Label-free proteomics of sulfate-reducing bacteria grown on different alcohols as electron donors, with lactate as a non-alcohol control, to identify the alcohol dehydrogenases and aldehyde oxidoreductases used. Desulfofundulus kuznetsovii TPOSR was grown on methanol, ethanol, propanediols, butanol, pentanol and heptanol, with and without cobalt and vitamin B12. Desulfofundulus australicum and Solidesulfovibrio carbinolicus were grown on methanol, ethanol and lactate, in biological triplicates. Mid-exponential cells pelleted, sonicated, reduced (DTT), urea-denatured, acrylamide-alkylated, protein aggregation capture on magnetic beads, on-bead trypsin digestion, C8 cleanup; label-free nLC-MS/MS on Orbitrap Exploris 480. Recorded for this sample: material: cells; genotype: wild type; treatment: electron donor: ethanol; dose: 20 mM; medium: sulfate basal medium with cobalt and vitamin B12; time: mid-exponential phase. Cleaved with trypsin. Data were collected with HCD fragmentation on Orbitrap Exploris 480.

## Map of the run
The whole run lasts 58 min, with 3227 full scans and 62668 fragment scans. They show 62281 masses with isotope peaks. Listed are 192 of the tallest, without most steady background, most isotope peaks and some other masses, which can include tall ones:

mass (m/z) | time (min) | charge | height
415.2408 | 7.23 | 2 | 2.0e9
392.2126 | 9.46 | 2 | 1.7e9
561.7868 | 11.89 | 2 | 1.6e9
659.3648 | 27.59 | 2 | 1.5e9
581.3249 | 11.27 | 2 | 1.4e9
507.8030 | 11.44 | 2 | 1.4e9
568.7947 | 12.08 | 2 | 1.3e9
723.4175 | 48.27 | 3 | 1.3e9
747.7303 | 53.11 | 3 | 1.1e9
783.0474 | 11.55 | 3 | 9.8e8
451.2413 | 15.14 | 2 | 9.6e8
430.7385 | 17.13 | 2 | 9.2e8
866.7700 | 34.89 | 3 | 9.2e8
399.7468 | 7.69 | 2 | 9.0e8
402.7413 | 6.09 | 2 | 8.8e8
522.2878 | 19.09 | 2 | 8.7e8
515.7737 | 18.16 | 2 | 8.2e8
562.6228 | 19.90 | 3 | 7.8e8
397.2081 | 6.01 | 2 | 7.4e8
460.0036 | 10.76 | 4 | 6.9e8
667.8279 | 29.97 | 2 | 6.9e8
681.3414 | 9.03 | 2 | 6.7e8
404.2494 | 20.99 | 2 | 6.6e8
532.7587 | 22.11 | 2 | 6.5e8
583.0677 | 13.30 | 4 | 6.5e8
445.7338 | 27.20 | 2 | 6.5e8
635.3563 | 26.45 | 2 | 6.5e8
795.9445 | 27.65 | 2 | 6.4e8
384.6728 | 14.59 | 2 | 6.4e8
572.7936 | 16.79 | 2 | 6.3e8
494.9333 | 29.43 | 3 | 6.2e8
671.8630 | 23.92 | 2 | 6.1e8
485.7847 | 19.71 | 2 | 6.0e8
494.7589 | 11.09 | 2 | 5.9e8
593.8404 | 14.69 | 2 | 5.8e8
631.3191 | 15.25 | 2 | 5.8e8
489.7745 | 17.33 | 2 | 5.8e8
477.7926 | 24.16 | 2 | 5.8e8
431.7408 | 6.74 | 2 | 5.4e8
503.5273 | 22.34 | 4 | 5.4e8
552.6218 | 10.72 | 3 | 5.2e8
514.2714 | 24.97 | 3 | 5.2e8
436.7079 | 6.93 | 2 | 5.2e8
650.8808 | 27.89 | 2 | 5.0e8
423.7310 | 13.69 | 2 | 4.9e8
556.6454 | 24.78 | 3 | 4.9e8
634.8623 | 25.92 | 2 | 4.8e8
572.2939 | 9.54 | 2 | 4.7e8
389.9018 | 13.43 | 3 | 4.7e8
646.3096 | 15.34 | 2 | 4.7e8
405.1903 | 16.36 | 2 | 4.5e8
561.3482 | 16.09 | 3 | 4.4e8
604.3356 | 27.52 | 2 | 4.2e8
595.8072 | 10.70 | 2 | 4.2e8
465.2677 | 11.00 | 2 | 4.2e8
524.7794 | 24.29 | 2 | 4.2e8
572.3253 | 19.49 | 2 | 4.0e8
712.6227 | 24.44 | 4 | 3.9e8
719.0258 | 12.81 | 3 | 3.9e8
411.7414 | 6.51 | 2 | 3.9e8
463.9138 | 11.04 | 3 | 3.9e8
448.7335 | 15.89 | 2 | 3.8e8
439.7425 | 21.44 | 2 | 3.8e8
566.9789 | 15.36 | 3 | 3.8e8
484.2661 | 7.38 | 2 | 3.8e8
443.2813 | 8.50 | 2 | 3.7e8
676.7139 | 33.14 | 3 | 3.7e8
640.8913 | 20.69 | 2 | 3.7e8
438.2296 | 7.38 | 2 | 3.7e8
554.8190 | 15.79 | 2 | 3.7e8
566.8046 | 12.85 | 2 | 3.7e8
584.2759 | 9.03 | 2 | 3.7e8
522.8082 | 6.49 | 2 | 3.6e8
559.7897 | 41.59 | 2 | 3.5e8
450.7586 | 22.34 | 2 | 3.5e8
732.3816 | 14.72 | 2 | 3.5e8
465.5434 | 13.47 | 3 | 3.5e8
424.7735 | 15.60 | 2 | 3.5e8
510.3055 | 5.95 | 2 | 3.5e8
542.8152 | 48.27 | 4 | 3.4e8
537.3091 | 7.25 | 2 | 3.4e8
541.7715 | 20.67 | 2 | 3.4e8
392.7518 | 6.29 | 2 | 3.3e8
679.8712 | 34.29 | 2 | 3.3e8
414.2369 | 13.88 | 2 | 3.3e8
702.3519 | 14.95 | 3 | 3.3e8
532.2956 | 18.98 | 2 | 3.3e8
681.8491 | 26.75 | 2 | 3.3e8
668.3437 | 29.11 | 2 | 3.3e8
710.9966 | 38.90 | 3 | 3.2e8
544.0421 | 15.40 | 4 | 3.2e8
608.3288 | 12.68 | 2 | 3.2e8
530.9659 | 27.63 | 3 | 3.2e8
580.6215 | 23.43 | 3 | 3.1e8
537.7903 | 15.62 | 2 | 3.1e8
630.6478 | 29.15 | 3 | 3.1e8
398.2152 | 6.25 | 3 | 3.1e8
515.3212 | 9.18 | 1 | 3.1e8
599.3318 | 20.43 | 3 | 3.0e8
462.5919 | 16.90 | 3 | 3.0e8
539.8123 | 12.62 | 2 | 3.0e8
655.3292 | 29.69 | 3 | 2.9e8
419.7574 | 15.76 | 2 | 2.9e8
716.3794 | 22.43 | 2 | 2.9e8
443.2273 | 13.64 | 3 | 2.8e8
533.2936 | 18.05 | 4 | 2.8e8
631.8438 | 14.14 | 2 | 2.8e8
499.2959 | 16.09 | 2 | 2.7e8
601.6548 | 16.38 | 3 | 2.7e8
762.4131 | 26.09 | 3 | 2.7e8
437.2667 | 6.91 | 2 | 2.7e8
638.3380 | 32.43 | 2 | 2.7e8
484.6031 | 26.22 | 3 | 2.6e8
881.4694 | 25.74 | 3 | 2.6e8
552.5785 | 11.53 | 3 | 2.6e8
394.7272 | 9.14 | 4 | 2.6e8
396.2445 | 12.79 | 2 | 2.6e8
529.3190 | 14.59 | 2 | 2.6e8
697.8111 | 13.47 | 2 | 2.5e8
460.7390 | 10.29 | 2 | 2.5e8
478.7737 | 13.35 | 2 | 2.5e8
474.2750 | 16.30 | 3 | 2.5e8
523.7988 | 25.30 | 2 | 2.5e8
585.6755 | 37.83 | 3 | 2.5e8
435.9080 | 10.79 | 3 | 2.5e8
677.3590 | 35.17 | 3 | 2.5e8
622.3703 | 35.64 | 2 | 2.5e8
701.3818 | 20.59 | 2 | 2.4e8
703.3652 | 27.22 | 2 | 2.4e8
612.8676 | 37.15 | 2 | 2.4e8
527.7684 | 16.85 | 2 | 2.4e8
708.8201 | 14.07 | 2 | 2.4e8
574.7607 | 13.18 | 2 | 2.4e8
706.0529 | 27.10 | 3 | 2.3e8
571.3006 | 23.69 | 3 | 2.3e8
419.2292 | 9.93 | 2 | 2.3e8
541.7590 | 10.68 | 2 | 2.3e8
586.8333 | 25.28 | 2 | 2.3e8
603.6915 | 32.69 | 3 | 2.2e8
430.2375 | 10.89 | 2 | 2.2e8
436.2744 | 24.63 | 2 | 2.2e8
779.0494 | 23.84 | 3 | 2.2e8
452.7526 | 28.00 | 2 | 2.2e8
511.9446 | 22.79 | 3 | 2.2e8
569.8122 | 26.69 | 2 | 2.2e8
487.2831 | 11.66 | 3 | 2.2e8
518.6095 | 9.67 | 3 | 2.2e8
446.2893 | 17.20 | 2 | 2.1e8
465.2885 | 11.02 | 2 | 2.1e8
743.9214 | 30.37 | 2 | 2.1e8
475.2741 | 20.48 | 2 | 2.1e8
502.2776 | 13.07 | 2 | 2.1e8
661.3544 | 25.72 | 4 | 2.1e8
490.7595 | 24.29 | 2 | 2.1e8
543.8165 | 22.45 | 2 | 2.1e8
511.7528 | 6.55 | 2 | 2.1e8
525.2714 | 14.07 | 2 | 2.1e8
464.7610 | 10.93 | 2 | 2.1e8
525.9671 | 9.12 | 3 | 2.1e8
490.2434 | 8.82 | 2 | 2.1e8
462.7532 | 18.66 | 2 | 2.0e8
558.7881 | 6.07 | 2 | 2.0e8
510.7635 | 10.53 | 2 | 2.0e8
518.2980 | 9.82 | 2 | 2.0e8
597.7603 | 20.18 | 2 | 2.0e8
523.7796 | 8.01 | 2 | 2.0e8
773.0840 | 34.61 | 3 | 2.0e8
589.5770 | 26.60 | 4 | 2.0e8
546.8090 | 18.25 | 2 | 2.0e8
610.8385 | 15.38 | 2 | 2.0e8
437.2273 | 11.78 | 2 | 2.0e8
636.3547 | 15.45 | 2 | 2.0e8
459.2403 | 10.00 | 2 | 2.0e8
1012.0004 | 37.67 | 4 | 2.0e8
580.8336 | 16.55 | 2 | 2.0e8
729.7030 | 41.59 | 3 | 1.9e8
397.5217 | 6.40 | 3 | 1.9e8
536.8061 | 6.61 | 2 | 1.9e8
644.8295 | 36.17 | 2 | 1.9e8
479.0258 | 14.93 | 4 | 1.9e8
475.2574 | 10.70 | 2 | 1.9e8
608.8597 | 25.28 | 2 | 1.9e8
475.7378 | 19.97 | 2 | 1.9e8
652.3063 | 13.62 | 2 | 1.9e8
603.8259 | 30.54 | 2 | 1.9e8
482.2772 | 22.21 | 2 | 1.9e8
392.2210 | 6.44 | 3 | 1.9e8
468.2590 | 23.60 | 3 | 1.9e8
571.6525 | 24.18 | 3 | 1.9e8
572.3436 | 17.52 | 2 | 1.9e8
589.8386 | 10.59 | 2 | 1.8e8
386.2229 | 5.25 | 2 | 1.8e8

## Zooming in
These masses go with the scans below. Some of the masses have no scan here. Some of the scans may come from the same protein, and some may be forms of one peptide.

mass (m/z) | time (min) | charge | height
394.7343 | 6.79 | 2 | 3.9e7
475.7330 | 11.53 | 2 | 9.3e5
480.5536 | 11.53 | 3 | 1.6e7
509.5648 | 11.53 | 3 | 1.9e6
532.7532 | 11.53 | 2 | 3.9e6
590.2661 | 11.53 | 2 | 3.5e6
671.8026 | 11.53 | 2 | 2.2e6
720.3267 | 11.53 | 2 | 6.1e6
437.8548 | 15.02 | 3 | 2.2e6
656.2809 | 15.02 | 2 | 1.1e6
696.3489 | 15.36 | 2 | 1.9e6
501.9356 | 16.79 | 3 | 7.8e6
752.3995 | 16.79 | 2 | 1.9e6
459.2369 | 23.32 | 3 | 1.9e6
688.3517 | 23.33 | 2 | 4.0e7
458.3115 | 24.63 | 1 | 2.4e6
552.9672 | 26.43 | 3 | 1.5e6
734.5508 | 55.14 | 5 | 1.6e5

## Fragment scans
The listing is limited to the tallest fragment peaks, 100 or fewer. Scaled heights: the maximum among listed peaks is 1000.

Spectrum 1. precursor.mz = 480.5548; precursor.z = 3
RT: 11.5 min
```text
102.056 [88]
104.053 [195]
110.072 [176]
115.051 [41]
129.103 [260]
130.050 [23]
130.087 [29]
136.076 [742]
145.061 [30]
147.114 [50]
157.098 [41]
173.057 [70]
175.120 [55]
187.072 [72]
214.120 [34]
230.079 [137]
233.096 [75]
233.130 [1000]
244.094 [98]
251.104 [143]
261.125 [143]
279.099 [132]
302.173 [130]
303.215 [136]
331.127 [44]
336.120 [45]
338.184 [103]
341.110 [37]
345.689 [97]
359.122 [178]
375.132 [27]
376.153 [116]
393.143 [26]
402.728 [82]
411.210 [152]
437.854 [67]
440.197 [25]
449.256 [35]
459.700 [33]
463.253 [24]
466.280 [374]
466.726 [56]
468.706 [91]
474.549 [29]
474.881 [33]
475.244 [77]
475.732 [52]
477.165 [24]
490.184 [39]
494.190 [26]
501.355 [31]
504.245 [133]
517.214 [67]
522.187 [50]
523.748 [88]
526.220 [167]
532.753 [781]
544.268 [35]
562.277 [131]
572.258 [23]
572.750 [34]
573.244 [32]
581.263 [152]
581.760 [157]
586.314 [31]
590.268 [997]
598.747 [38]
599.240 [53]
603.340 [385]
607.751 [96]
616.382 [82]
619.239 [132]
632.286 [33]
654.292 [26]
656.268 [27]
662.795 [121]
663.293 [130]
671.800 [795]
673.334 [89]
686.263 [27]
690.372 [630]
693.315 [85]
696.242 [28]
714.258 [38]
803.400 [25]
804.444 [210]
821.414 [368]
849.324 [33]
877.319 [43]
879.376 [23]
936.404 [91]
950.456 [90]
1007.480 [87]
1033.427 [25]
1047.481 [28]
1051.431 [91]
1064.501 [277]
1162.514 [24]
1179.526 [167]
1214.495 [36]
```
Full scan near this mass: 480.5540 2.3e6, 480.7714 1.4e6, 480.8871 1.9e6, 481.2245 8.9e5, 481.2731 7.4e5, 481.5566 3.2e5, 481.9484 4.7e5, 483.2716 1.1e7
Interpretation: PYDGGEMSHYRK, probability 0.99
From: NADH:ubiquinone oxidoreductase (C3Y92_00840, A0A4V0YQC9, Solidesulfovibrio carbinolicus)
Marked peaks: 233.130 is a2, 590.268 is y10++, 671.800 is y11++, 532.753 is y9++, 136.076 is imm(Y), 690.372 is y5, 603.340 is y4, 466.280 is y3, 821.414 is y6, 1064.501 is y9, 129.103 is y1-H2O, 104.053 is imm(M), 359.122 is int DGGE, 110.072 is imm(H), 1179.526 is y10, 581.760 is y10-NH3++, 581.263 is y10-H2O++, 411.210 is y6++, 261.125 is b2, 251.104 is int YD-CO, 230.079 is int DGG, 303.215 is y2, 504.245 is y8++, 279.099 is int YD, 619.239 is b6, 302.173 is y4++, 663.293 is y11-NH3++, 662.795 is y11-H2O++, 376.153 is b3, 244.094 is int GGE, 345.689 is y5++, 950.456 is y7, 523.748 is y9-H2O++, 102.056 is imm(E), 1007.480 is y8, 187.072 is int GE, 173.057 is int DG, 466.726 is y7-H2O++, 475.732 is y7++, 147.114 is y1, 336.120 is int YDG, 115.051 is int GG, 544.268 is int SHYR, 449.256 is y3-NH3, 474.881 is precursor-NH3+++, 586.314 is y4-NH3, 145.061 is int DG-CO, 130.087 is y1-NH3, 474.549 is precursor-H2O+++, 1047.481 is y9-NH3, 375.132 is int GGEM, 393.143 is int YDGG, 803.400 is y6-H2O

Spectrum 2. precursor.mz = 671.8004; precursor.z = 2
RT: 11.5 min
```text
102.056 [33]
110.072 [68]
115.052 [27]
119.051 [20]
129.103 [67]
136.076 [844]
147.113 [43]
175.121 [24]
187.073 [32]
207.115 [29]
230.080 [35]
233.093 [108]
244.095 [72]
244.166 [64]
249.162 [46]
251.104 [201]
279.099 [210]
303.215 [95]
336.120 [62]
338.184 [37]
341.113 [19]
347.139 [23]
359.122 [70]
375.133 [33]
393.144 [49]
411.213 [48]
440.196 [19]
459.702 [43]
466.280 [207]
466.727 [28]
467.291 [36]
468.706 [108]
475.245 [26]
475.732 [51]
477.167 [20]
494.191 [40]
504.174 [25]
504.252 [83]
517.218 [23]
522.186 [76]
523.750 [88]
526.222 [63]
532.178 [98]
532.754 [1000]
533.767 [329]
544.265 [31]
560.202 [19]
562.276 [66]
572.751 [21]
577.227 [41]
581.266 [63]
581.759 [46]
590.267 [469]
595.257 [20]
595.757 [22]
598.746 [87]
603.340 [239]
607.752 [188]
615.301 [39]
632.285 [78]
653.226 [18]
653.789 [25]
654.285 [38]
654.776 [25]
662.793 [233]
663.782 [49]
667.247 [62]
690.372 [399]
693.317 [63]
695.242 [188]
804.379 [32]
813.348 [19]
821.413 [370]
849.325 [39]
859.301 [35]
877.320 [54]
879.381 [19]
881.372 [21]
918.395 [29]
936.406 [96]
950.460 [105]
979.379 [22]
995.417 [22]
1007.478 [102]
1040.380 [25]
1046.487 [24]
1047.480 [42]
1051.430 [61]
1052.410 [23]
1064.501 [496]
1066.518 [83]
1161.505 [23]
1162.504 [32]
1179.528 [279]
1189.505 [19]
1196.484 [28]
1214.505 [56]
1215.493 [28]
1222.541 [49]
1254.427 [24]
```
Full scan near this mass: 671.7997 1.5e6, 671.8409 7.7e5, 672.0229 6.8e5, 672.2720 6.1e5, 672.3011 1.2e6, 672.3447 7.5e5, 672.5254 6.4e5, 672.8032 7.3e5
Relative to scan 1, this peptide measures about 97.06 Da lighter. The two peak together, so the shorter may have broken off the longer in the ion source. Recurring here: that scan's y6++, y7, y7++, y8, y9, y9++, y10 and y10++. Shifted by that mass: that scan's b3 to 279.099 (b2 here), b6 to 522.186 (b5 here).
Interpretation: YDGGEMSHYRK, probability 0.99
From: NADH:ubiquinone oxidoreductase (C3Y92_00840, A0A4V0YQC9, Solidesulfovibrio carbinolicus)
Marked peaks: 532.754 is y9++, 136.076 is imm(Y), 1064.501 is y9, 590.267 is y10++, 690.372 is y5, 821.413 is y6, 1179.528 is y10, 603.340 is y4, 662.793 is precursor-H2O++, 279.099 is b2, 466.280 is y3, 251.104 is a2, 950.460 is y7, 1007.478 is y8, 303.215 is y2, 523.750 is y9-H2O++, 598.746 is b10++, 522.186 is b5, 244.095 is int GGE, 359.122 is int DGGE, 110.072 is imm(H), 129.103 is y1-H2O, 581.266 is y10-H2O++, 336.120 is b3, 877.320 is b8, 475.732 is y7++, 393.144 is b4, 411.213 is y6++, 581.759 is y10-NH3++, 147.113 is y1, 1047.480 is y9-NH3, 494.191 is a5, 849.325 is a8, 230.080 is int DGG, 859.301 is b8-H2O, 102.056 is imm(E), 375.133 is b4-H2O, 804.379 is y6-NH3, 187.073 is int GE, 1162.504 is y10-NH3, 544.265 is int SHYR, 466.727 is y7-H2O++, 1196.484 is b10, 115.052 is int GG, 504.174 is b5-H2O, 1040.380 is b9, 1046.487 is y9-H2O, 653.226 is b6

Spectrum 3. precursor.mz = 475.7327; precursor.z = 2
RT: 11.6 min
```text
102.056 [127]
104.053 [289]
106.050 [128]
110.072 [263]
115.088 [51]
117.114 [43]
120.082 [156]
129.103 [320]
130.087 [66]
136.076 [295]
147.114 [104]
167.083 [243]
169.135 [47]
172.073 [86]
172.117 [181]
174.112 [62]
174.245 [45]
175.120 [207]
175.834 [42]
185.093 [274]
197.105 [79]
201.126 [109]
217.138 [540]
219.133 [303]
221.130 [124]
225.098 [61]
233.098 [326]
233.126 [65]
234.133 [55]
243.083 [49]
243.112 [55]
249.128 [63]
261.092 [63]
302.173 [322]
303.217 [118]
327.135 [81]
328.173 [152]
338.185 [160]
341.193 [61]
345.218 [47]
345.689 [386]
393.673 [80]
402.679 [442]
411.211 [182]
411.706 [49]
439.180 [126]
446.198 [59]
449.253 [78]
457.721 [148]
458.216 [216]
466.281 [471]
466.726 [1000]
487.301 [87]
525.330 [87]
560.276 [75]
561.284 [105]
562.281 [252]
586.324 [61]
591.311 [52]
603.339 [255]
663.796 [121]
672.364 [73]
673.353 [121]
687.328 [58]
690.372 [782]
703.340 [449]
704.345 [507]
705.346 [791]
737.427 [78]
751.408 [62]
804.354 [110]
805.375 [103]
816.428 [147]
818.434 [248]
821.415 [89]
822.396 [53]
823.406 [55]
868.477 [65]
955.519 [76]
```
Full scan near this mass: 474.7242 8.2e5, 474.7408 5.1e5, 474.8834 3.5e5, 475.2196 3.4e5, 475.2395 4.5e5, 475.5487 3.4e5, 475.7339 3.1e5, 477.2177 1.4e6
Relative to scan 2, this peptide measures about 392.14 Da lighter. The two peak together, so the shorter may have broken off the longer in the ion source. The peaks in common include scan 2's y1, y2, y3, y4, y5, y6 and y6++. Shifted by that mass, divided by the ion's charge: that scan's b6 to 261.092 (b2 here), b10 to 804.354 (b6 here), b10++ to 402.679 (b6++ here).
Interpretation: EMSHYRK, probability 0.99
From: NADH:ubiquinone oxidoreductase (C3Y92_00840, A0A4V0YQC9, Solidesulfovibrio carbinolicus)
Marked peaks: 466.726 is precursor-H2O++, 690.372 is y5, 466.281 is y3, 402.679 is b6++, 345.689 is y5++, 233.098 is a2, 302.173 is y4++, 129.103 is y1-H2O, 136.076 is imm(Y), 104.053 is imm(M), 110.072 is imm(H), 603.339 is y4, 411.211 is y6++, 102.056 is a1, 673.353 is y5-NH3, 303.217 is y2, 804.354 is b6, 147.114 is y1, 821.415 is y6, 393.673 is b6-H2O++, 197.105 is int SH-CO, 449.253 is y3-NH3, 672.364 is y5-H2O, 130.087 is y1-NH3, 261.092 is b2, 225.098 is int SH, 243.083 is b2-H2O

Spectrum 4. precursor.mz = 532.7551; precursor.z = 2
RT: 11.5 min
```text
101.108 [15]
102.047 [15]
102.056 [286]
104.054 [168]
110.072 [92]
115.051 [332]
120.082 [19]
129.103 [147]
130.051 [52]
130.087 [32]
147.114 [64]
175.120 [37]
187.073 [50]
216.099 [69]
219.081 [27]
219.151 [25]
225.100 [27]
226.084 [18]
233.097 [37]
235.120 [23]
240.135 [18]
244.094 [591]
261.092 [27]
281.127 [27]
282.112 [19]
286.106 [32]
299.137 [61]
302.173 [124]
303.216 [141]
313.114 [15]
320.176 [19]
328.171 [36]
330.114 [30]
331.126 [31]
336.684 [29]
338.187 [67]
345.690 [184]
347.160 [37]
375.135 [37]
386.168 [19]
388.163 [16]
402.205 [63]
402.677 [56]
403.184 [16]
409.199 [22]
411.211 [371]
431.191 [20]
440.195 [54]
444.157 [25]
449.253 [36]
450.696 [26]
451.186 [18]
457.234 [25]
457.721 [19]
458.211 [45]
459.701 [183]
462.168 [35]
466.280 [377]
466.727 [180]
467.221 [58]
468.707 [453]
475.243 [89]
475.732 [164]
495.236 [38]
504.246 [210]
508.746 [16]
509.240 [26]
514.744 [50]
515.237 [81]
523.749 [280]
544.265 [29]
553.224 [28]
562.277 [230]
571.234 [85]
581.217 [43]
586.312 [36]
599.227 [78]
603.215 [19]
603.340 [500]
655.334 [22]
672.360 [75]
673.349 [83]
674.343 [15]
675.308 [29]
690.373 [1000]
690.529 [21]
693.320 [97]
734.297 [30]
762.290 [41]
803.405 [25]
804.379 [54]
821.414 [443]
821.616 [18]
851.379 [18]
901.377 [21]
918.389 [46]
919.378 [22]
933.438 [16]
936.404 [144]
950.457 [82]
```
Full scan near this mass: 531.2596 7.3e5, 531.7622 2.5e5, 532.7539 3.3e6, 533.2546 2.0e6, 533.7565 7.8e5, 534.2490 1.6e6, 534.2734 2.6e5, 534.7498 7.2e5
Relative to scan 3, this peptide measures about 114.04 Da heavier. The two peak together, so the shorter may have broken off the longer in the ion source. The peaks in common include that scan's y2, y3, y4, y4++, y5, y5++, y6 and y6++. Shifted by that mass, divided by the ion's charge: scan 3's b2 to 375.135 (b4 here), b6 to 918.389 (b8 here), b6++ to 459.701 (b8++ here).
Interpretation: GGEMSHYRK, probability 0.99
From: NADH:ubiquinone oxidoreductase (C3Y92_00840, A0A4V0YQC9, Solidesulfovibrio carbinolicus)
Marked peaks: 690.373 is y5, 244.094 is b3, 603.340 is y4, 821.414 is y6, 466.280 is y3, 411.211 is y6++, 115.051 is b2, 102.056 is imm(E), 523.749 is precursor-H2O++, 504.246 is y8++, 345.690 is y5++, 459.701 is b8++, 466.727 is y7-H2O++, 104.054 is imm(M), 475.732 is y7++, 129.103 is y1-H2O, 303.216 is y2, 302.173 is y4++, 110.072 is imm(H), 571.234 is a6, 673.349 is y5-NH3, 950.457 is y7, 599.227 is b6, 672.360 is y5-H2O, 216.099 is a3, 147.114 is y1, 402.205 is y6-H2O++, 467.221 is y7-NH3++, 187.073 is int GE, 918.389 is b8, 581.217 is b6-H2O, 762.290 is b7, 495.236 is y8-H2O++, 233.097 is int EM-CO, 375.135 is b4, 449.253 is y3-NH3, 586.312 is y4-NH3, 462.168 is b5, 130.087 is y1-NH3, 734.297 is a7, 544.265 is int SHYR, 336.684 is y5-H2O++, 219.081 is int MS, 225.100 is int SH, 261.092 is int EM, 450.696 is b8-H2O++, 803.405 is y6-H2O, 444.157 is b5-H2O, 457.234 is int HYR, 320.176 is int YR, 226.084 is b3-H2O, 451.186 is b8-NH3++, 388.163 is int SHY, 933.438 is y7-NH3, 101.108 is imm(K)

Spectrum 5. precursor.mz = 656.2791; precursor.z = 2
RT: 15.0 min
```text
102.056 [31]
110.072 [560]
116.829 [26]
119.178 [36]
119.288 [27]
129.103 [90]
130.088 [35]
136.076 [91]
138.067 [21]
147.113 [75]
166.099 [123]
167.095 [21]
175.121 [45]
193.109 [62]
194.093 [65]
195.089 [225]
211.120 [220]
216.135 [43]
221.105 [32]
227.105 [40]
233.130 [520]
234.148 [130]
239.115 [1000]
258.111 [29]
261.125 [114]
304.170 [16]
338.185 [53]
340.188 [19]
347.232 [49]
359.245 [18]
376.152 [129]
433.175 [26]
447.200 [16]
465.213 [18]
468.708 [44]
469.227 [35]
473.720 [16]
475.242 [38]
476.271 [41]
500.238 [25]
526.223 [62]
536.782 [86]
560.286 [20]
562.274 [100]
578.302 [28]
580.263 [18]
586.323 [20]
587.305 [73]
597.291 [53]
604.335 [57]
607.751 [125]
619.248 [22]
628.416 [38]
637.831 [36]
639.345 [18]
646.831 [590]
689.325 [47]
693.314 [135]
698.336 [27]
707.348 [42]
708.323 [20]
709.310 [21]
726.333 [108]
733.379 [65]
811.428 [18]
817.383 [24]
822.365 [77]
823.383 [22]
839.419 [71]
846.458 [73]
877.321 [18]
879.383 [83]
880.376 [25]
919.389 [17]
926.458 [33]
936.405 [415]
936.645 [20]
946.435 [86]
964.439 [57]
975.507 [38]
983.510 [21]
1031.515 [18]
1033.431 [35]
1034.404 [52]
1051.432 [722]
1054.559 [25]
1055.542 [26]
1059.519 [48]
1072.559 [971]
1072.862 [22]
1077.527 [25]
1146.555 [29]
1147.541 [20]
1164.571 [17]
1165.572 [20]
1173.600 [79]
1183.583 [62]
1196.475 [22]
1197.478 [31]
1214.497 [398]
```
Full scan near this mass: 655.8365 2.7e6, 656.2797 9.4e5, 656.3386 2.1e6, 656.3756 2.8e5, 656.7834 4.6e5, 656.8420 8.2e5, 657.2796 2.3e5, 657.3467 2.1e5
Compared with scan 1, the neutral mass is about 128.10 Da lighter. Shared peaks include that scan's b2, b3 and b6. Shifted by that mass: scan 1's y2 to 175.121 (y1 here), y3 to 338.185 (y2 here), y4 to 475.242 (y3 here), y5 to 562.274 (y4 here), y6 to 693.314 (y5 here).
Interpretation: PYDGGEMSHYR, probability 0.99
From: NADH:ubiquinone oxidoreductase (C3Y92_00840, A0A4V0YQC9, Solidesulfovibrio carbinolicus)
Marked peaks: 1051.432 is y9, 110.072 is imm(H), 233.130 is a2, 936.405 is y8, 1214.497 is y10, 693.314 is y5, 376.152 is b3, 607.751 is y10++, 261.125 is b2, 562.274 is y4, 136.076 is imm(Y), 879.383 is y7, 822.365 is y6, 526.223 is y9++, 338.185 is y2, 1034.404 is y9-NH3, 175.121 is y1, 468.708 is y8++, 475.242 is y3, 1033.431 is y9-H2O, 1197.478 is y10-NH3, 102.056 is imm(E), 433.175 is b4, 619.248 is b6, 1196.475 is y10-H2O, 919.389 is y8-NH3

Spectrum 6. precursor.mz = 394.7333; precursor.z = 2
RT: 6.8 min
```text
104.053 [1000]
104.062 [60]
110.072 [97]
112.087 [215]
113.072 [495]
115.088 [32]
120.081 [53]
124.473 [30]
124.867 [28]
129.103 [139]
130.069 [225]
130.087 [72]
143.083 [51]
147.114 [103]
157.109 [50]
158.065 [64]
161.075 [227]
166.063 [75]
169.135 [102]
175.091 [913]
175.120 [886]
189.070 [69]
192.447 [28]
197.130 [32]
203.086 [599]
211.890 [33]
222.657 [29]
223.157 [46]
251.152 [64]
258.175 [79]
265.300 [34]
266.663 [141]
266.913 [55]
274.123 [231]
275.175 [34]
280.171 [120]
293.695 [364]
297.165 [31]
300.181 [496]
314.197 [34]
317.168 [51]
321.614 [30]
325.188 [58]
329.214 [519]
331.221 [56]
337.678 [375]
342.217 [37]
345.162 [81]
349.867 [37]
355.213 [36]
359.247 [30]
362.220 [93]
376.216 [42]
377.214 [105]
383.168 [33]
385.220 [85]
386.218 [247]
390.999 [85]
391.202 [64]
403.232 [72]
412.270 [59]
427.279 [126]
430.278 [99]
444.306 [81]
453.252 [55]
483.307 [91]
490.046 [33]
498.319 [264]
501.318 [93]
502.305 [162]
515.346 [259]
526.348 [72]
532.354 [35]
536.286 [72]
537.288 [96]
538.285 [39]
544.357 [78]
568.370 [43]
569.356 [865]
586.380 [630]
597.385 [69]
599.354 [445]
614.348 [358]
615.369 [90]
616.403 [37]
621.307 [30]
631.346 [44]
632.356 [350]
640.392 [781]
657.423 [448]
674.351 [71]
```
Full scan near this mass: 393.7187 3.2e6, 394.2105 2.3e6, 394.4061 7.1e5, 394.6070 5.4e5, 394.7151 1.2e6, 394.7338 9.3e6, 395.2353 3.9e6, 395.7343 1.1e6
Interpretation: MAAALRR, probability 0.99
From: NADH:ubiquinone oxidoreductase (C3Y92_00840, A0A4V0YQC9, Solidesulfovibrio carbinolicus)
Marked peaks: 104.053 is imm(M), 175.091 is a2, 175.120 is y1, 569.356 is y5-NH3, 640.392 is y6-NH3, 586.380 is y5, 203.086 is b2, 329.214 is y6++, 657.423 is y6, 293.695 is y5++, 614.348 is b6, 498.319 is y4-NH3, 515.346 is y4, 386.218 is precursor-NH3++, 274.123 is b3, 112.087 is imm(R-NH3), 427.279 is y3-NH3, 444.306 is y3, 345.162 is b4, 258.175 is y4++, 412.270 is int AALR, 331.221 is y2, 143.083 is int AA, 317.168 is a4, 157.109 is y1-H2O, 314.197 is y2-NH3, 115.088 is int AA-CO

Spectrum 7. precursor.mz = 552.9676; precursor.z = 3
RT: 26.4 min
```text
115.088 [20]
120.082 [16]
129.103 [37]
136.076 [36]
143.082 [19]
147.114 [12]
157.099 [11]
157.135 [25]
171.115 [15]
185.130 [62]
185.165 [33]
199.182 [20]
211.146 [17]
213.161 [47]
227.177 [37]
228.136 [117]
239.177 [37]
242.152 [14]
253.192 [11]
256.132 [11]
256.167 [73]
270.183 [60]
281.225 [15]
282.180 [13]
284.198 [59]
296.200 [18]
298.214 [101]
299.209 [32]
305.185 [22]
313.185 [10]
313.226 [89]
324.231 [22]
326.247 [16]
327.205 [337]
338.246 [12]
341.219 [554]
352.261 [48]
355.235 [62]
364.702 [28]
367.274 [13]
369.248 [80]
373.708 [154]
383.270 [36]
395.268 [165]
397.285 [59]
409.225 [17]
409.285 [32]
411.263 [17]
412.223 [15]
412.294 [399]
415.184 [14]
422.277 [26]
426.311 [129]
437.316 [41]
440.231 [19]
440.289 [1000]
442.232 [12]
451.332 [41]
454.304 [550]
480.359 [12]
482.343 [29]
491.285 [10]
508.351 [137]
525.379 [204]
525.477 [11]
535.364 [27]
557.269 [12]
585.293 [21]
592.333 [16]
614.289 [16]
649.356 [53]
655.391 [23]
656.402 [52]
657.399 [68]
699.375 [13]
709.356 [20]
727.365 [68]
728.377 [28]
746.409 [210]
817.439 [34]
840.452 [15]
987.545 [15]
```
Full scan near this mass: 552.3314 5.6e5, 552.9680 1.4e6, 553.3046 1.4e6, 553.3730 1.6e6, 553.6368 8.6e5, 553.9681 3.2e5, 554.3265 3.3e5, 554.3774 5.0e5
Interpretation: AALGEDLGIAPGTSVTGK, probability 0.90
From: NADH:ubiquinone oxidoreductase (C3Y92_00840, A0A4V0YQC9, Solidesulfovibrio carbinolicus)
Marked peaks: 746.409 is y8, 373.708 is y8++, 256.167 is b3, 727.365 is b8, 649.356 is y7, 129.103 is y1-H2O, 817.439 is y9, 364.702 is y8-H2O++, 305.185 is y3, 115.088 is a2, 709.356 is b8-H2O, 143.082 is b2, 409.225 is y9++, 592.333 is y6, 987.545 is y11, 840.452 is b9, 699.375 is a8, 147.114 is y1, 442.232 is b5, 313.185 is b4, 491.285 is y5

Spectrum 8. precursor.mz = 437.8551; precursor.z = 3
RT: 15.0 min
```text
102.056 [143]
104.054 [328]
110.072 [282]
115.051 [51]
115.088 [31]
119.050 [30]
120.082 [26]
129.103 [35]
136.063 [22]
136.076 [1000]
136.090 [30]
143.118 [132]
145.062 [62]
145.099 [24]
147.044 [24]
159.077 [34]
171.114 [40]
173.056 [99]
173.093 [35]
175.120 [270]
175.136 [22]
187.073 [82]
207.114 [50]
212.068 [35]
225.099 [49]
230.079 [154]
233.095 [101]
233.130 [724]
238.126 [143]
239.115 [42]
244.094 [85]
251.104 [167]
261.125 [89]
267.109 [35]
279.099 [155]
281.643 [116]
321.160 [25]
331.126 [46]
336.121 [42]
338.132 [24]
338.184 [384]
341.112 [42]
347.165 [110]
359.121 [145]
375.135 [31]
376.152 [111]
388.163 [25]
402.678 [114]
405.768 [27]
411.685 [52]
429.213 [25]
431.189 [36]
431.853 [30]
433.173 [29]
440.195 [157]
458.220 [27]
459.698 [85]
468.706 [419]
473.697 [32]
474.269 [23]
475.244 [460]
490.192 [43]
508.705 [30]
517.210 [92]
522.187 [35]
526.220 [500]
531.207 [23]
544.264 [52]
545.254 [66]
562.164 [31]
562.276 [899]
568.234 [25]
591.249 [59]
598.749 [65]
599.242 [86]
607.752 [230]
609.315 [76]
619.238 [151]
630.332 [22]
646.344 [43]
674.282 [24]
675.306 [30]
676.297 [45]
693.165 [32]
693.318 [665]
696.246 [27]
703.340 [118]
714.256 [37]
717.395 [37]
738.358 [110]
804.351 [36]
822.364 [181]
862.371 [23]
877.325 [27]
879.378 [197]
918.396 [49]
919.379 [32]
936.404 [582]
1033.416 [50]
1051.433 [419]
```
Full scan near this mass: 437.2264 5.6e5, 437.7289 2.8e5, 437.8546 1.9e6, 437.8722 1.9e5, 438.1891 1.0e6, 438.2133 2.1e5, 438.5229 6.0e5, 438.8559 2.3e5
The same neutral mass as scan 5, in a different charge state and at about the same time. The peaks in common include scan 5's y5, y6, y7, y8, y8++, y9, y9++ and y10++.
Interpretation: PYDGGEMSHYR, probability 0.99
From: NADH:ubiquinone oxidoreductase (C3Y92_00840, A0A4V0YQC9, Solidesulfovibrio carbinolicus)
Marked peaks: 136.076 is imm(Y), 562.276 is y4, 233.130 is a2, 693.318 is y5, 936.404 is y8, 526.220 is y9++, 475.244 is y3, 1051.433 is y9, 468.706 is y8++, 338.184 is y2, 104.054 is imm(M), 110.072 is imm(H), 175.120 is y1, 607.752 is y10++, 879.378 is y7, 822.364 is y6, 251.104 is int YD-CO, 440.195 is y7++, 279.099 is int YD, 230.079 is int DGG, 619.238 is b6, 359.121 is int DGGE, 238.126 is y3++, 102.056 is imm(E), 281.643 is y4++, 402.678 is y6-H2O++, 376.152 is b3, 347.165 is y5++, 173.056 is int DG, 517.210 is y9-H2O++, 261.125 is b2, 599.242 is y10-NH3++, 459.698 is y8-H2O++, 244.094 is int GGE, 187.073 is int GE, 545.254 is y4-NH3, 598.749 is y10-H2O++, 145.062 is int DG-CO, 544.264 is y4-H2O, 411.685 is y6++, 115.051 is int GG, 1033.416 is y9-H2O, 918.396 is y8-H2O, 225.099 is int SH, 676.297 is y5-NH3, 490.192 is b5, 336.121 is int YDG, 804.351 is y6-H2O, 431.189 is y7-H2O++, 159.077 is int GE-CO, 919.379 is y8-NH3, 375.135 is int GGEM, 675.306 is y5-H2O, 431.853 is precursor-H2O+++, 433.173 is b4, 458.220 is y3-NH3, 321.160 is y2-NH3, 388.163 is int SHY

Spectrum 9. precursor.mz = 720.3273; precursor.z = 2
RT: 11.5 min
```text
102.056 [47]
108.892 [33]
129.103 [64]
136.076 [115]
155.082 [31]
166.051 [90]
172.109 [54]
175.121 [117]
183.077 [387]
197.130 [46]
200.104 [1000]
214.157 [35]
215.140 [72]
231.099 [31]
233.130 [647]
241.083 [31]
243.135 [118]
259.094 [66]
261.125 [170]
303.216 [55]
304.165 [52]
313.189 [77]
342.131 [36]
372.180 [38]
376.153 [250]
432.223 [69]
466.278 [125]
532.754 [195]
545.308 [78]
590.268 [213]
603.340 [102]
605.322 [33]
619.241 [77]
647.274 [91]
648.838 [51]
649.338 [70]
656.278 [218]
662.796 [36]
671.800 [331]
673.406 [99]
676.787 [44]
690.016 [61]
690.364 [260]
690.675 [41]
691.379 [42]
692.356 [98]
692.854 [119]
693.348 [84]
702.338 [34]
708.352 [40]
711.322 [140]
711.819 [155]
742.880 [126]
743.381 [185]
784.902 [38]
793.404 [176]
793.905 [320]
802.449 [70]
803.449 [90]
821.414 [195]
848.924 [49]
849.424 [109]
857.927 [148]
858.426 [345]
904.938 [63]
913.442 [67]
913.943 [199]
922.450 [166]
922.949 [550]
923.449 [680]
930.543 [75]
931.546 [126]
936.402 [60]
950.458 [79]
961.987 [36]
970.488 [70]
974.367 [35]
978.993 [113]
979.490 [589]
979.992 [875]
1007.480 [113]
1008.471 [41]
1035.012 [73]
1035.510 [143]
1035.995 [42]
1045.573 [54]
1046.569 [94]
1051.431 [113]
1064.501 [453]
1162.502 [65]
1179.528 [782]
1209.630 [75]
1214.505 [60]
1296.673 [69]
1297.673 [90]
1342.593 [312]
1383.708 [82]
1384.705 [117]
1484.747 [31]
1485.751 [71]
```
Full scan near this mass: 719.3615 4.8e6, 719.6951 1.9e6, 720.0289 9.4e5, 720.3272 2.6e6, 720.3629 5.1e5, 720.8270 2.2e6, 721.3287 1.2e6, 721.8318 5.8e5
The same neutral mass as scan 1, at another charge and at about the same time. Recurring here: scan 1's y6, y7, y8, y9, y9++, y10, y10++ and y11++.
Interpretation: PYDGGEMSHYRK, probability 0.99
From: NADH:ubiquinone oxidoreductase (C3Y92_00840, A0A4V0YQC9, Solidesulfovibrio carbinolicus)
Marked peaks: 1179.528 is y10, 233.130 is a2, 1064.501 is y9, 671.800 is y11++, 1342.593 is y11, 376.153 is b3, 590.268 is y10++, 821.414 is y6, 532.754 is y9++, 261.125 is b2, 711.819 is precursor-NH3++, 711.322 is precursor-H2O++, 466.278 is y3, 136.076 is imm(Y), 1007.480 is y8, 603.340 is y4, 647.274 is b11++, 950.458 is y7, 619.241 is b6, 1162.502 is y10-NH3, 129.103 is y1-H2O, 303.216 is y2, 102.056 is imm(E), 662.796 is y11-H2O++, 974.367 is b9

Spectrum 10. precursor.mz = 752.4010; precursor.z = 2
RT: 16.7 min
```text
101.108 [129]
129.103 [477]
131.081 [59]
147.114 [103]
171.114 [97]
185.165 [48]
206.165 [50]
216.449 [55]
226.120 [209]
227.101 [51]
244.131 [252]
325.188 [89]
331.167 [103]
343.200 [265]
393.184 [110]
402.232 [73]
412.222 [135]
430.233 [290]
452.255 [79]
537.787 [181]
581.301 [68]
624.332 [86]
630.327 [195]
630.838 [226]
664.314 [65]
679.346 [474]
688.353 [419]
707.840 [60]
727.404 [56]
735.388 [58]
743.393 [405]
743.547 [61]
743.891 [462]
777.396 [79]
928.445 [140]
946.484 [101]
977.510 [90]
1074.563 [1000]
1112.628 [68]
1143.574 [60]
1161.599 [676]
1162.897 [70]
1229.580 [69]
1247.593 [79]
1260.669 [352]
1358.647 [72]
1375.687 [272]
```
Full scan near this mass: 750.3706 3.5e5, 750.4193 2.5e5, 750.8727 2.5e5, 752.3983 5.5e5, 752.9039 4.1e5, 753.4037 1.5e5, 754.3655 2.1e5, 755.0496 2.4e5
Interpretation: KDVSPSIIRDMDK, probability 0.99
From: NADH:ubiquinone oxidoreductase (C3Y92_00840, A0A4V0YQC9, Solidesulfovibrio carbinolicus)
Marked peaks: 1074.563 is y9, 1161.599 is y10, 129.103 is y1-H2O, 679.346 is b12++, 743.891 is precursor-NH3++, 688.353 is y12++, 743.393 is precursor-H2O++, 1260.669 is y11, 430.233 is b4, 1375.687 is y12, 343.200 is b3, 244.131 is b2, 630.838 is y11++, 226.120 is b2-H2O, 537.787 is y9++, 412.222 is b4-H2O, 101.108 is a1, 393.184 is y3, 147.114 is y1, 977.510 is y8, 325.188 is b3-H2O, 777.396 is y6, 581.301 is y10++, 664.314 is y5, 727.404 is b7, 227.101 is b2-NH3

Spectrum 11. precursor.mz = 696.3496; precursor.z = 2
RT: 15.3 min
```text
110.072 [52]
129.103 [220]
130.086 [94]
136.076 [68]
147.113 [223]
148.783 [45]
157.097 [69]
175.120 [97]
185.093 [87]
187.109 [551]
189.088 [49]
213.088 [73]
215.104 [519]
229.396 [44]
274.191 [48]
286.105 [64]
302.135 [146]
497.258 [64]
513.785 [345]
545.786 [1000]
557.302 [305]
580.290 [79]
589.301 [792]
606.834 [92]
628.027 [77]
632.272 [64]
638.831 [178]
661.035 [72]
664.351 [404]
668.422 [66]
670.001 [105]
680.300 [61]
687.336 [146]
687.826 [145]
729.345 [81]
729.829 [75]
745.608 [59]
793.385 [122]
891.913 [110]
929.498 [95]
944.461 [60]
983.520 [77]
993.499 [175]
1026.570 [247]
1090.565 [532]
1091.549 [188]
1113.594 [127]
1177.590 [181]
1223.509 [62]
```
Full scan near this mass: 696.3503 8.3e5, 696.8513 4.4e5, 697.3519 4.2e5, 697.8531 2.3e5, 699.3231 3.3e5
Interpretation: DVSPSIIRDM[Oxidation]DK, probability 0.99
From: NADH:ubiquinone oxidoreductase (C3Y92_00840, A0A4V0YQC9, Solidesulfovibrio carbinolicus)
Marked peaks: 545.786 is y9++, 589.301 is y10++, 187.109 is a2, 1090.565 is y9, 215.104 is b2, 664.351 is precursor-CH4SO++, 513.785 is y9-CH4SO++, 557.302 is y10-CH4SO++, 147.113 is y1, 129.103 is y1-H2O, 1177.590 is y10, 638.831 is y11++, 993.499 is y8, 302.135 is b3, 687.336 is precursor-H2O++, 687.826 is precursor-NH3++, 1113.594 is y10-CH4SO, 793.385 is y6, 130.086 is y1-NH3, 606.834 is y11-CH4SO++, 185.093 is int SP, 580.290 is y10-H2O++, 983.520 is b9, 157.097 is int SP-CO, 497.258 is y8++, 680.300 is y5

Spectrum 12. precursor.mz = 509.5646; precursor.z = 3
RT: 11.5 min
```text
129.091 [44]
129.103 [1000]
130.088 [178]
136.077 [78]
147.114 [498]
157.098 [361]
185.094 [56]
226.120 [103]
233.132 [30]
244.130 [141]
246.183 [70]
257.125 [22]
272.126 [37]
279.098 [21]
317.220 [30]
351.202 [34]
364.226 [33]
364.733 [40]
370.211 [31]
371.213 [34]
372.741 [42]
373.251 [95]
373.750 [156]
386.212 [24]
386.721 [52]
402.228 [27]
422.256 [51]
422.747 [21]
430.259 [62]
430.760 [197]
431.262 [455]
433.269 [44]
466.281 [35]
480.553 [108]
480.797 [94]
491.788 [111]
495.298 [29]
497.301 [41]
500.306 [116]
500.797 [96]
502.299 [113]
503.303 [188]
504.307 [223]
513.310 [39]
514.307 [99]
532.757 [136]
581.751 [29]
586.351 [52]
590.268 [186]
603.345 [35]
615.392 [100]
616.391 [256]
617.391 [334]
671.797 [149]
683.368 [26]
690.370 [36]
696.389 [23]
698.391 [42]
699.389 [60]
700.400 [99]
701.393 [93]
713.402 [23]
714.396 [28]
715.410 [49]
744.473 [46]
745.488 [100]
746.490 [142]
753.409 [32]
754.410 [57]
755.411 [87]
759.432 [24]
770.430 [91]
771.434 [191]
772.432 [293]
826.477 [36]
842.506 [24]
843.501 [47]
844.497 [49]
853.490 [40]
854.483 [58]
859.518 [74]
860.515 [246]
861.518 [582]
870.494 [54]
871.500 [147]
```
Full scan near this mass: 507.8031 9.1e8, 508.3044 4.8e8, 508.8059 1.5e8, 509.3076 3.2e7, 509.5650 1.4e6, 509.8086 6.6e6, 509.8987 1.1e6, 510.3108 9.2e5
Compared with scan 1, this peptide measures about 87.03 Da heavier. The two peak together, so the shorter may have broken off the longer in the ion source. The peaks in common include scan 1's y1, y3, y4, y5, y9++, y10++ and y11++.
Interpretation: SPYDGGEMSHYRK, probability 0.99
From: NADH:ubiquinone oxidoreductase (C3Y92_00840, A0A4V0YQC9, Solidesulfovibrio carbinolicus)
Marked peaks: 129.103 is y1-H2O, 147.114 is y1, 157.098 is a2, 590.268 is y10++, 130.088 is y1-NH3, 671.797 is y11++, 532.757 is y9++, 480.553 is y12+++, 136.077 is imm(Y), 185.094 is b2, 690.370 is y5, 466.281 is y3, 603.345 is y4, 581.751 is y10-NH3++

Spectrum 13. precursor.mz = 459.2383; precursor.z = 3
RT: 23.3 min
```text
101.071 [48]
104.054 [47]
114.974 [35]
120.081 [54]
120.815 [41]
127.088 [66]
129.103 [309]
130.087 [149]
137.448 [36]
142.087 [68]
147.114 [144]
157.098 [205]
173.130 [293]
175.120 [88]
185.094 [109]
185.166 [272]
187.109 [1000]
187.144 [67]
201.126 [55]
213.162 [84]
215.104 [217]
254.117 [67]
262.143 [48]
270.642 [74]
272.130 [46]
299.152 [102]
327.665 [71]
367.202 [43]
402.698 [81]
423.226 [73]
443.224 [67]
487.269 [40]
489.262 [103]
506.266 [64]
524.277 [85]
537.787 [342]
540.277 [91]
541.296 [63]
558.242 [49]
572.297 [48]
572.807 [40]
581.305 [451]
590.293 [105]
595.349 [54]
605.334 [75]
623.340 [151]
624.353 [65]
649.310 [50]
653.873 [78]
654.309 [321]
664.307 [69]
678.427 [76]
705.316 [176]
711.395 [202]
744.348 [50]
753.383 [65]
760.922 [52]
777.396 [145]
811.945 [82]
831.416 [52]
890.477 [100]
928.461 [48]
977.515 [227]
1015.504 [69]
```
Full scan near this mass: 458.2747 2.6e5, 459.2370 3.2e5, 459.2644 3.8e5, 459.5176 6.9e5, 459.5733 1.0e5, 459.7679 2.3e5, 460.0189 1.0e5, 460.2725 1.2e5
Against scan 11, the neutral mass is about 15.99 Da lighter. The peaks in common include that scan's b2 and y1. Shifted by that mass, divided by the ion's charge: that scan's y5 to 664.307, y6 to 777.396, y8 to 977.515, y8++ to 489.262, y9++ to 537.787.
Interpretation: DVSPSIIRDMDK, probability 0.99
From: NADH:ubiquinone oxidoreductase (C3Y92_00840, A0A4V0YQC9, Solidesulfovibrio carbinolicus)
Marked peaks: 187.109 is a2, 581.305 is y10++, 537.787 is y9++, 129.103 is y1-H2O, 977.515 is y8, 215.104 is b2, 130.087 is y1-NH3, 777.396 is y6, 147.114 is y1, 489.262 is y8++, 890.477 is y7, 664.307 is y5, 572.297 is y10-H2O++, 262.143 is y2, 104.054 is imm(M)

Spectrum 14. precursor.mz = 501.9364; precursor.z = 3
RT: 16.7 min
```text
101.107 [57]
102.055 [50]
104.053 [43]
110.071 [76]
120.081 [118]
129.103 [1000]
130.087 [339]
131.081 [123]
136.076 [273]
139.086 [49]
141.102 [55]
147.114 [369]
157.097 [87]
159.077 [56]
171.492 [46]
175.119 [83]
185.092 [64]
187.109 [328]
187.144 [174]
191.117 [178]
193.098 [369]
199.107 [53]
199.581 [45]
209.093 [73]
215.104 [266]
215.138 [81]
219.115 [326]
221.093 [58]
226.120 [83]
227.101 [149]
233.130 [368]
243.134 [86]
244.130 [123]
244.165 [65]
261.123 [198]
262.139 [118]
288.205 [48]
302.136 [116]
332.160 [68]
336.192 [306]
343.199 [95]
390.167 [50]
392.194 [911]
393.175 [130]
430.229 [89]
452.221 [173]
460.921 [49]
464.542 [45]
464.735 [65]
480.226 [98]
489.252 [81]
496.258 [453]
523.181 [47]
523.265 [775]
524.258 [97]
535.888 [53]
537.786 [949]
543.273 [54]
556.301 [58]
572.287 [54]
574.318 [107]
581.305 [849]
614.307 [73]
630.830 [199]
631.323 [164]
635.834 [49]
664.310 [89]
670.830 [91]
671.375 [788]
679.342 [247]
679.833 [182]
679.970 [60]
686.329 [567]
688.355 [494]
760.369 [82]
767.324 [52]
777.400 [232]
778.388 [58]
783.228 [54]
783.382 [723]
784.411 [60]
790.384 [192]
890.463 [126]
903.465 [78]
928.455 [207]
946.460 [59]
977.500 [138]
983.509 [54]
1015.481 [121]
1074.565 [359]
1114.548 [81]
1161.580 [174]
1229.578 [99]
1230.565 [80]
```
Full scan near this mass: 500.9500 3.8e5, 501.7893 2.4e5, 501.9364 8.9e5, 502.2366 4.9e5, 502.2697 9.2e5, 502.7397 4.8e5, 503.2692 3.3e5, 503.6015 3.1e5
Same neutral mass as scan 10, in a different charge state and at about the same time. The peaks in common include that scan's y6, y8, y9, y9++, y10, y10++, y11++ and y12++.
Interpretation: KDVSPSIIRDMDK, probability 0.99
From: NADH:ubiquinone oxidoreductase (C3Y92_00840, A0A4V0YQC9, Solidesulfovibrio carbinolicus)
Marked peaks: 129.103 is y1-H2O, 537.786 is y9++, 581.305 is y10++, 688.355 is y12++, 496.258 is precursor-NH3+++, 147.114 is y1, 1074.565 is y9, 130.087 is y1-NH3, 679.342 is b12++, 777.400 is y6, 630.830 is y11++, 679.833 is y12-NH3++, 1161.580 is y10, 227.101 is b2-NH3, 977.500 is y8, 393.175 is y3, 890.463 is y7, 244.130 is b2, 262.139 is y2, 302.136 is int DVS, 343.199 is b3, 670.830 is b12-NH3++, 664.310 is y5, 430.229 is b4, 226.120 is b2-H2O, 760.369 is y6-NH3, 489.252 is y8++, 614.307 is b6, 556.301 is b10++, 101.107 is a1, 572.287 is y10-H2O++, 104.053 is imm(M)

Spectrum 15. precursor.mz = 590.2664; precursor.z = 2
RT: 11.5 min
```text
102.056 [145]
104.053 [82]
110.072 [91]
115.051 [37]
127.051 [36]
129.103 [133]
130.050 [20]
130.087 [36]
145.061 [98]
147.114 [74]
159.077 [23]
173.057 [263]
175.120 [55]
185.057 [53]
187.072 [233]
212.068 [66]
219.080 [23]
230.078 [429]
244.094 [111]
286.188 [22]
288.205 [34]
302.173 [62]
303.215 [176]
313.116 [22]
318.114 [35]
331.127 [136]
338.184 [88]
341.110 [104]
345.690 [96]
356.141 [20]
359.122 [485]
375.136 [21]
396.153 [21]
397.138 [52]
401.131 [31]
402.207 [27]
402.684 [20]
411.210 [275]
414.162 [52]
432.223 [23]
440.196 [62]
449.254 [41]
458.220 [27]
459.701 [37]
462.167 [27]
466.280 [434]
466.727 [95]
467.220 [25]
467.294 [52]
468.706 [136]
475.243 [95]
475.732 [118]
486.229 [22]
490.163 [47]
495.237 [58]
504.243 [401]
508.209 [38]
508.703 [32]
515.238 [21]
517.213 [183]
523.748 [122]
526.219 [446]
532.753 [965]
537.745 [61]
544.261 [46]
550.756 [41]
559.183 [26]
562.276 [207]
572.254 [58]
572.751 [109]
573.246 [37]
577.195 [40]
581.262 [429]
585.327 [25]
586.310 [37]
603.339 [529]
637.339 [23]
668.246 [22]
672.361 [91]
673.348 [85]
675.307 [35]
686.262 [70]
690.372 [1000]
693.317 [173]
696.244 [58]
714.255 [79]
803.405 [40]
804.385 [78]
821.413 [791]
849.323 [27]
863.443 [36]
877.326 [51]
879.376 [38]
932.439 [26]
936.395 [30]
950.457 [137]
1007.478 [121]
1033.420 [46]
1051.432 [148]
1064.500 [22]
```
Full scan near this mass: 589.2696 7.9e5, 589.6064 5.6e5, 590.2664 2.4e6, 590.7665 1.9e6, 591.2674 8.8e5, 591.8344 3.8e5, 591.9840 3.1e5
Compared with scan 4, the neutral mass is about 115.02 Da heavier. The two peak together, so the shorter may have broken off the longer in the ion source. Recurring here: scan 4's y4, y5, y5++, y6, y6++, y7, y7++ and y8++. Moved by the same mass: scan 4's b2 to 230.078 (b3 here), b3 to 359.122 (b4 here), b4 to 490.163 (b5 here), b5 to 577.195 (b6 here), b6 to 714.255 (b7 here).
Interpretation: DGGEMSHYRK, probability 0.99
From: NADH:ubiquinone oxidoreductase (C3Y92_00840, A0A4V0YQC9, Solidesulfovibrio carbinolicus)
Marked peaks: 690.372 is y5, 532.753 is y9++, 821.413 is y6, 603.339 is y4, 359.122 is b4, 466.280 is y3, 581.262 is precursor-H2O++, 230.078 is b3, 504.243 is y8++, 411.210 is y6++, 173.057 is b2, 187.072 is int GE, 517.213 is b9++, 303.215 is y2, 102.056 is imm(E), 950.457 is y7, 331.127 is a4, 129.103 is y1-H2O, 523.748 is y9-H2O++, 1007.478 is y8, 475.732 is y7++, 244.094 is int GGE, 341.110 is b4-H2O, 145.061 is a2, 345.690 is y5++, 466.727 is y7-H2O++, 110.072 is imm(H), 672.361 is y5-H2O, 673.348 is y5-NH3, 104.053 is imm(M), 714.255 is b7, 804.385 is y6-NH3, 147.114 is y1, 686.262 is a7, 212.068 is b3-H2O, 696.244 is b7-H2O, 495.237 is y8-H2O++, 877.326 is b8, 490.163 is b5, 544.261 is int SHYR, 1033.420 is b9, 449.254 is y3-NH3, 803.405 is y6-H2O, 577.195 is b6, 508.209 is b9-H2O++, 586.310 is y4-NH3, 115.051 is int GG, 130.087 is y1-NH3, 318.114 is int GEM, 508.703 is b9-NH3++, 462.167 is a5, 849.323 is a8, 402.207 is y6-H2O++, 559.183 is b6-H2O, 932.439 is y7-H2O, 585.327 is y4-H2O, 467.220 is y7-NH3++, 219.080 is int MS, 159.077 is int GE-CO, 1064.500 is y9, 286.188 is y2-NH3, 375.136 is int GGEM, 356.141 is int MSH

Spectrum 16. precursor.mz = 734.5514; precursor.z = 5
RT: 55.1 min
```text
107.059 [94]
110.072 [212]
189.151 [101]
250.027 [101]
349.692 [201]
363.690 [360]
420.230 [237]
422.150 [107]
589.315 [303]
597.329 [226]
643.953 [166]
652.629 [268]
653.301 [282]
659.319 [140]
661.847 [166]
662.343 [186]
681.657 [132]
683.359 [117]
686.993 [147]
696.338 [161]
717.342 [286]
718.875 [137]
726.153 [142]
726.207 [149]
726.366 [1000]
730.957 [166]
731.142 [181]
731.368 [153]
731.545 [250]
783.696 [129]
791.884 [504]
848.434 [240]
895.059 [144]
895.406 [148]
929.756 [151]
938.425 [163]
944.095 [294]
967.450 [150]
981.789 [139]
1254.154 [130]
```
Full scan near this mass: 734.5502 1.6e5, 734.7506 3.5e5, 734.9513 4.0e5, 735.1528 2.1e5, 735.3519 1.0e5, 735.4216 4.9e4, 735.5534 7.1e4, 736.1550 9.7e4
Interpretation: RLGFDHIFDTDFAADLTIMEEGSEFLDRLTR and a calcium ion in place of two protons (+37.947 Da), position not fixed by the fragments, probability 0.40
From: NADH:ubiquinone oxidoreductase (C3Y92_00840, A0A4V0YQC9, Solidesulfovibrio carbinolicus), if the peptide is right
Marked peaks: 726.366 is b6, 791.884 is y13++, 363.690 is b6++, 589.315 is b5, 944.095 is y24+++, 717.342 is y12-H2O++, 848.434 is y14++, 420.230 is b7++, 597.329 is y10++, 110.072 is imm(H), 662.343 is y11++ iso1, 731.142 is precursor-NH3^5, 661.847 is y11++, 730.957 is precursor-H2O^5, 696.338 is b18+++, 895.059 is y23+++, 659.319 is b11++, 981.789 is y25+++

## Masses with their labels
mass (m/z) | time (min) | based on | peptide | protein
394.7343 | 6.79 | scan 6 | MAAALRR | NADH:ubiquinone oxidoreductase (A0A4V0YQC9)
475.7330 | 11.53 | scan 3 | EMSHYRK | NADH:ubiquinone oxidoreductase (A0A4V0YQC9)
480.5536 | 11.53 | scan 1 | PYDGGEMSHYRK | NADH:ubiquinone oxidoreductase (A0A4V0YQC9)
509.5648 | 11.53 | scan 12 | SPYDGGEMSHYRK | NADH:ubiquinone oxidoreductase (A0A4V0YQC9)
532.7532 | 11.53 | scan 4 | GGEMSHYRK | NADH:ubiquinone oxidoreductase (A0A4V0YQC9)
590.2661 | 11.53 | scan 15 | DGGEMSHYRK | NADH:ubiquinone oxidoreductase (A0A4V0YQC9)
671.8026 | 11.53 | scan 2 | YDGGEMSHYRK | NADH:ubiquinone oxidoreductase (A0A4V0YQC9)
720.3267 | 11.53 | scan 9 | PYDGGEMSHYRK | NADH:ubiquinone oxidoreductase (A0A4V0YQC9)
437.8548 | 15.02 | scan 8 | PYDGGEMSHYR | NADH:ubiquinone oxidoreductase (A0A4V0YQC9)
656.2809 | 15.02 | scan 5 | PYDGGEMSHYR | NADH:ubiquinone oxidoreductase (A0A4V0YQC9)
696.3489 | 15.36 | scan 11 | DVSPSIIRDM[Oxidation]DK | NADH:ubiquinone oxidoreductase (A0A4V0YQC9)
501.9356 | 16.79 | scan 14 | KDVSPSIIRDMDK | NADH:ubiquinone oxidoreductase (A0A4V0YQC9)
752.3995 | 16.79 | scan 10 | KDVSPSIIRDMDK | NADH:ubiquinone oxidoreductase (A0A4V0YQC9)
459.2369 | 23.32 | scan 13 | DVSPSIIRDMDK | NADH:ubiquinone oxidoreductase (A0A4V0YQC9)
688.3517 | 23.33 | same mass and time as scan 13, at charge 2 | DVSPSIIRDMDK | NADH:ubiquinone oxidoreductase (A0A4V0YQC9)
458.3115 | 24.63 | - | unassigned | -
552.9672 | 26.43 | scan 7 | AALGEDLGIAPGTSVTGK | NADH:ubiquinone oxidoreductase (A0A4V0YQC9)
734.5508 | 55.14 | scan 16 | RLGFDHIFDTDFAADLTIMEEGSEFLDRLTR and a calcium ion in place of two protons (+37.947 Da), position not fixed by the fragments (only a guess) | NADH:ubiquinone oxidoreductase (A0A4V0YQC9), if the peptide is right

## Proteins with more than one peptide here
- Scans 1, 2, 3, 4, 5, 6, 7, 8, 9, 10, 11, 12, 13, 14 and 15: 11 peptides of NADH:ubiquinone oxidoreductase (C3Y92_00840, A0A4V0YQC9, Solidesulfovibrio carbinolicus). These scans cover residues 128-152 and 241-265 of its 585 residues. Scan 16 may belong here too.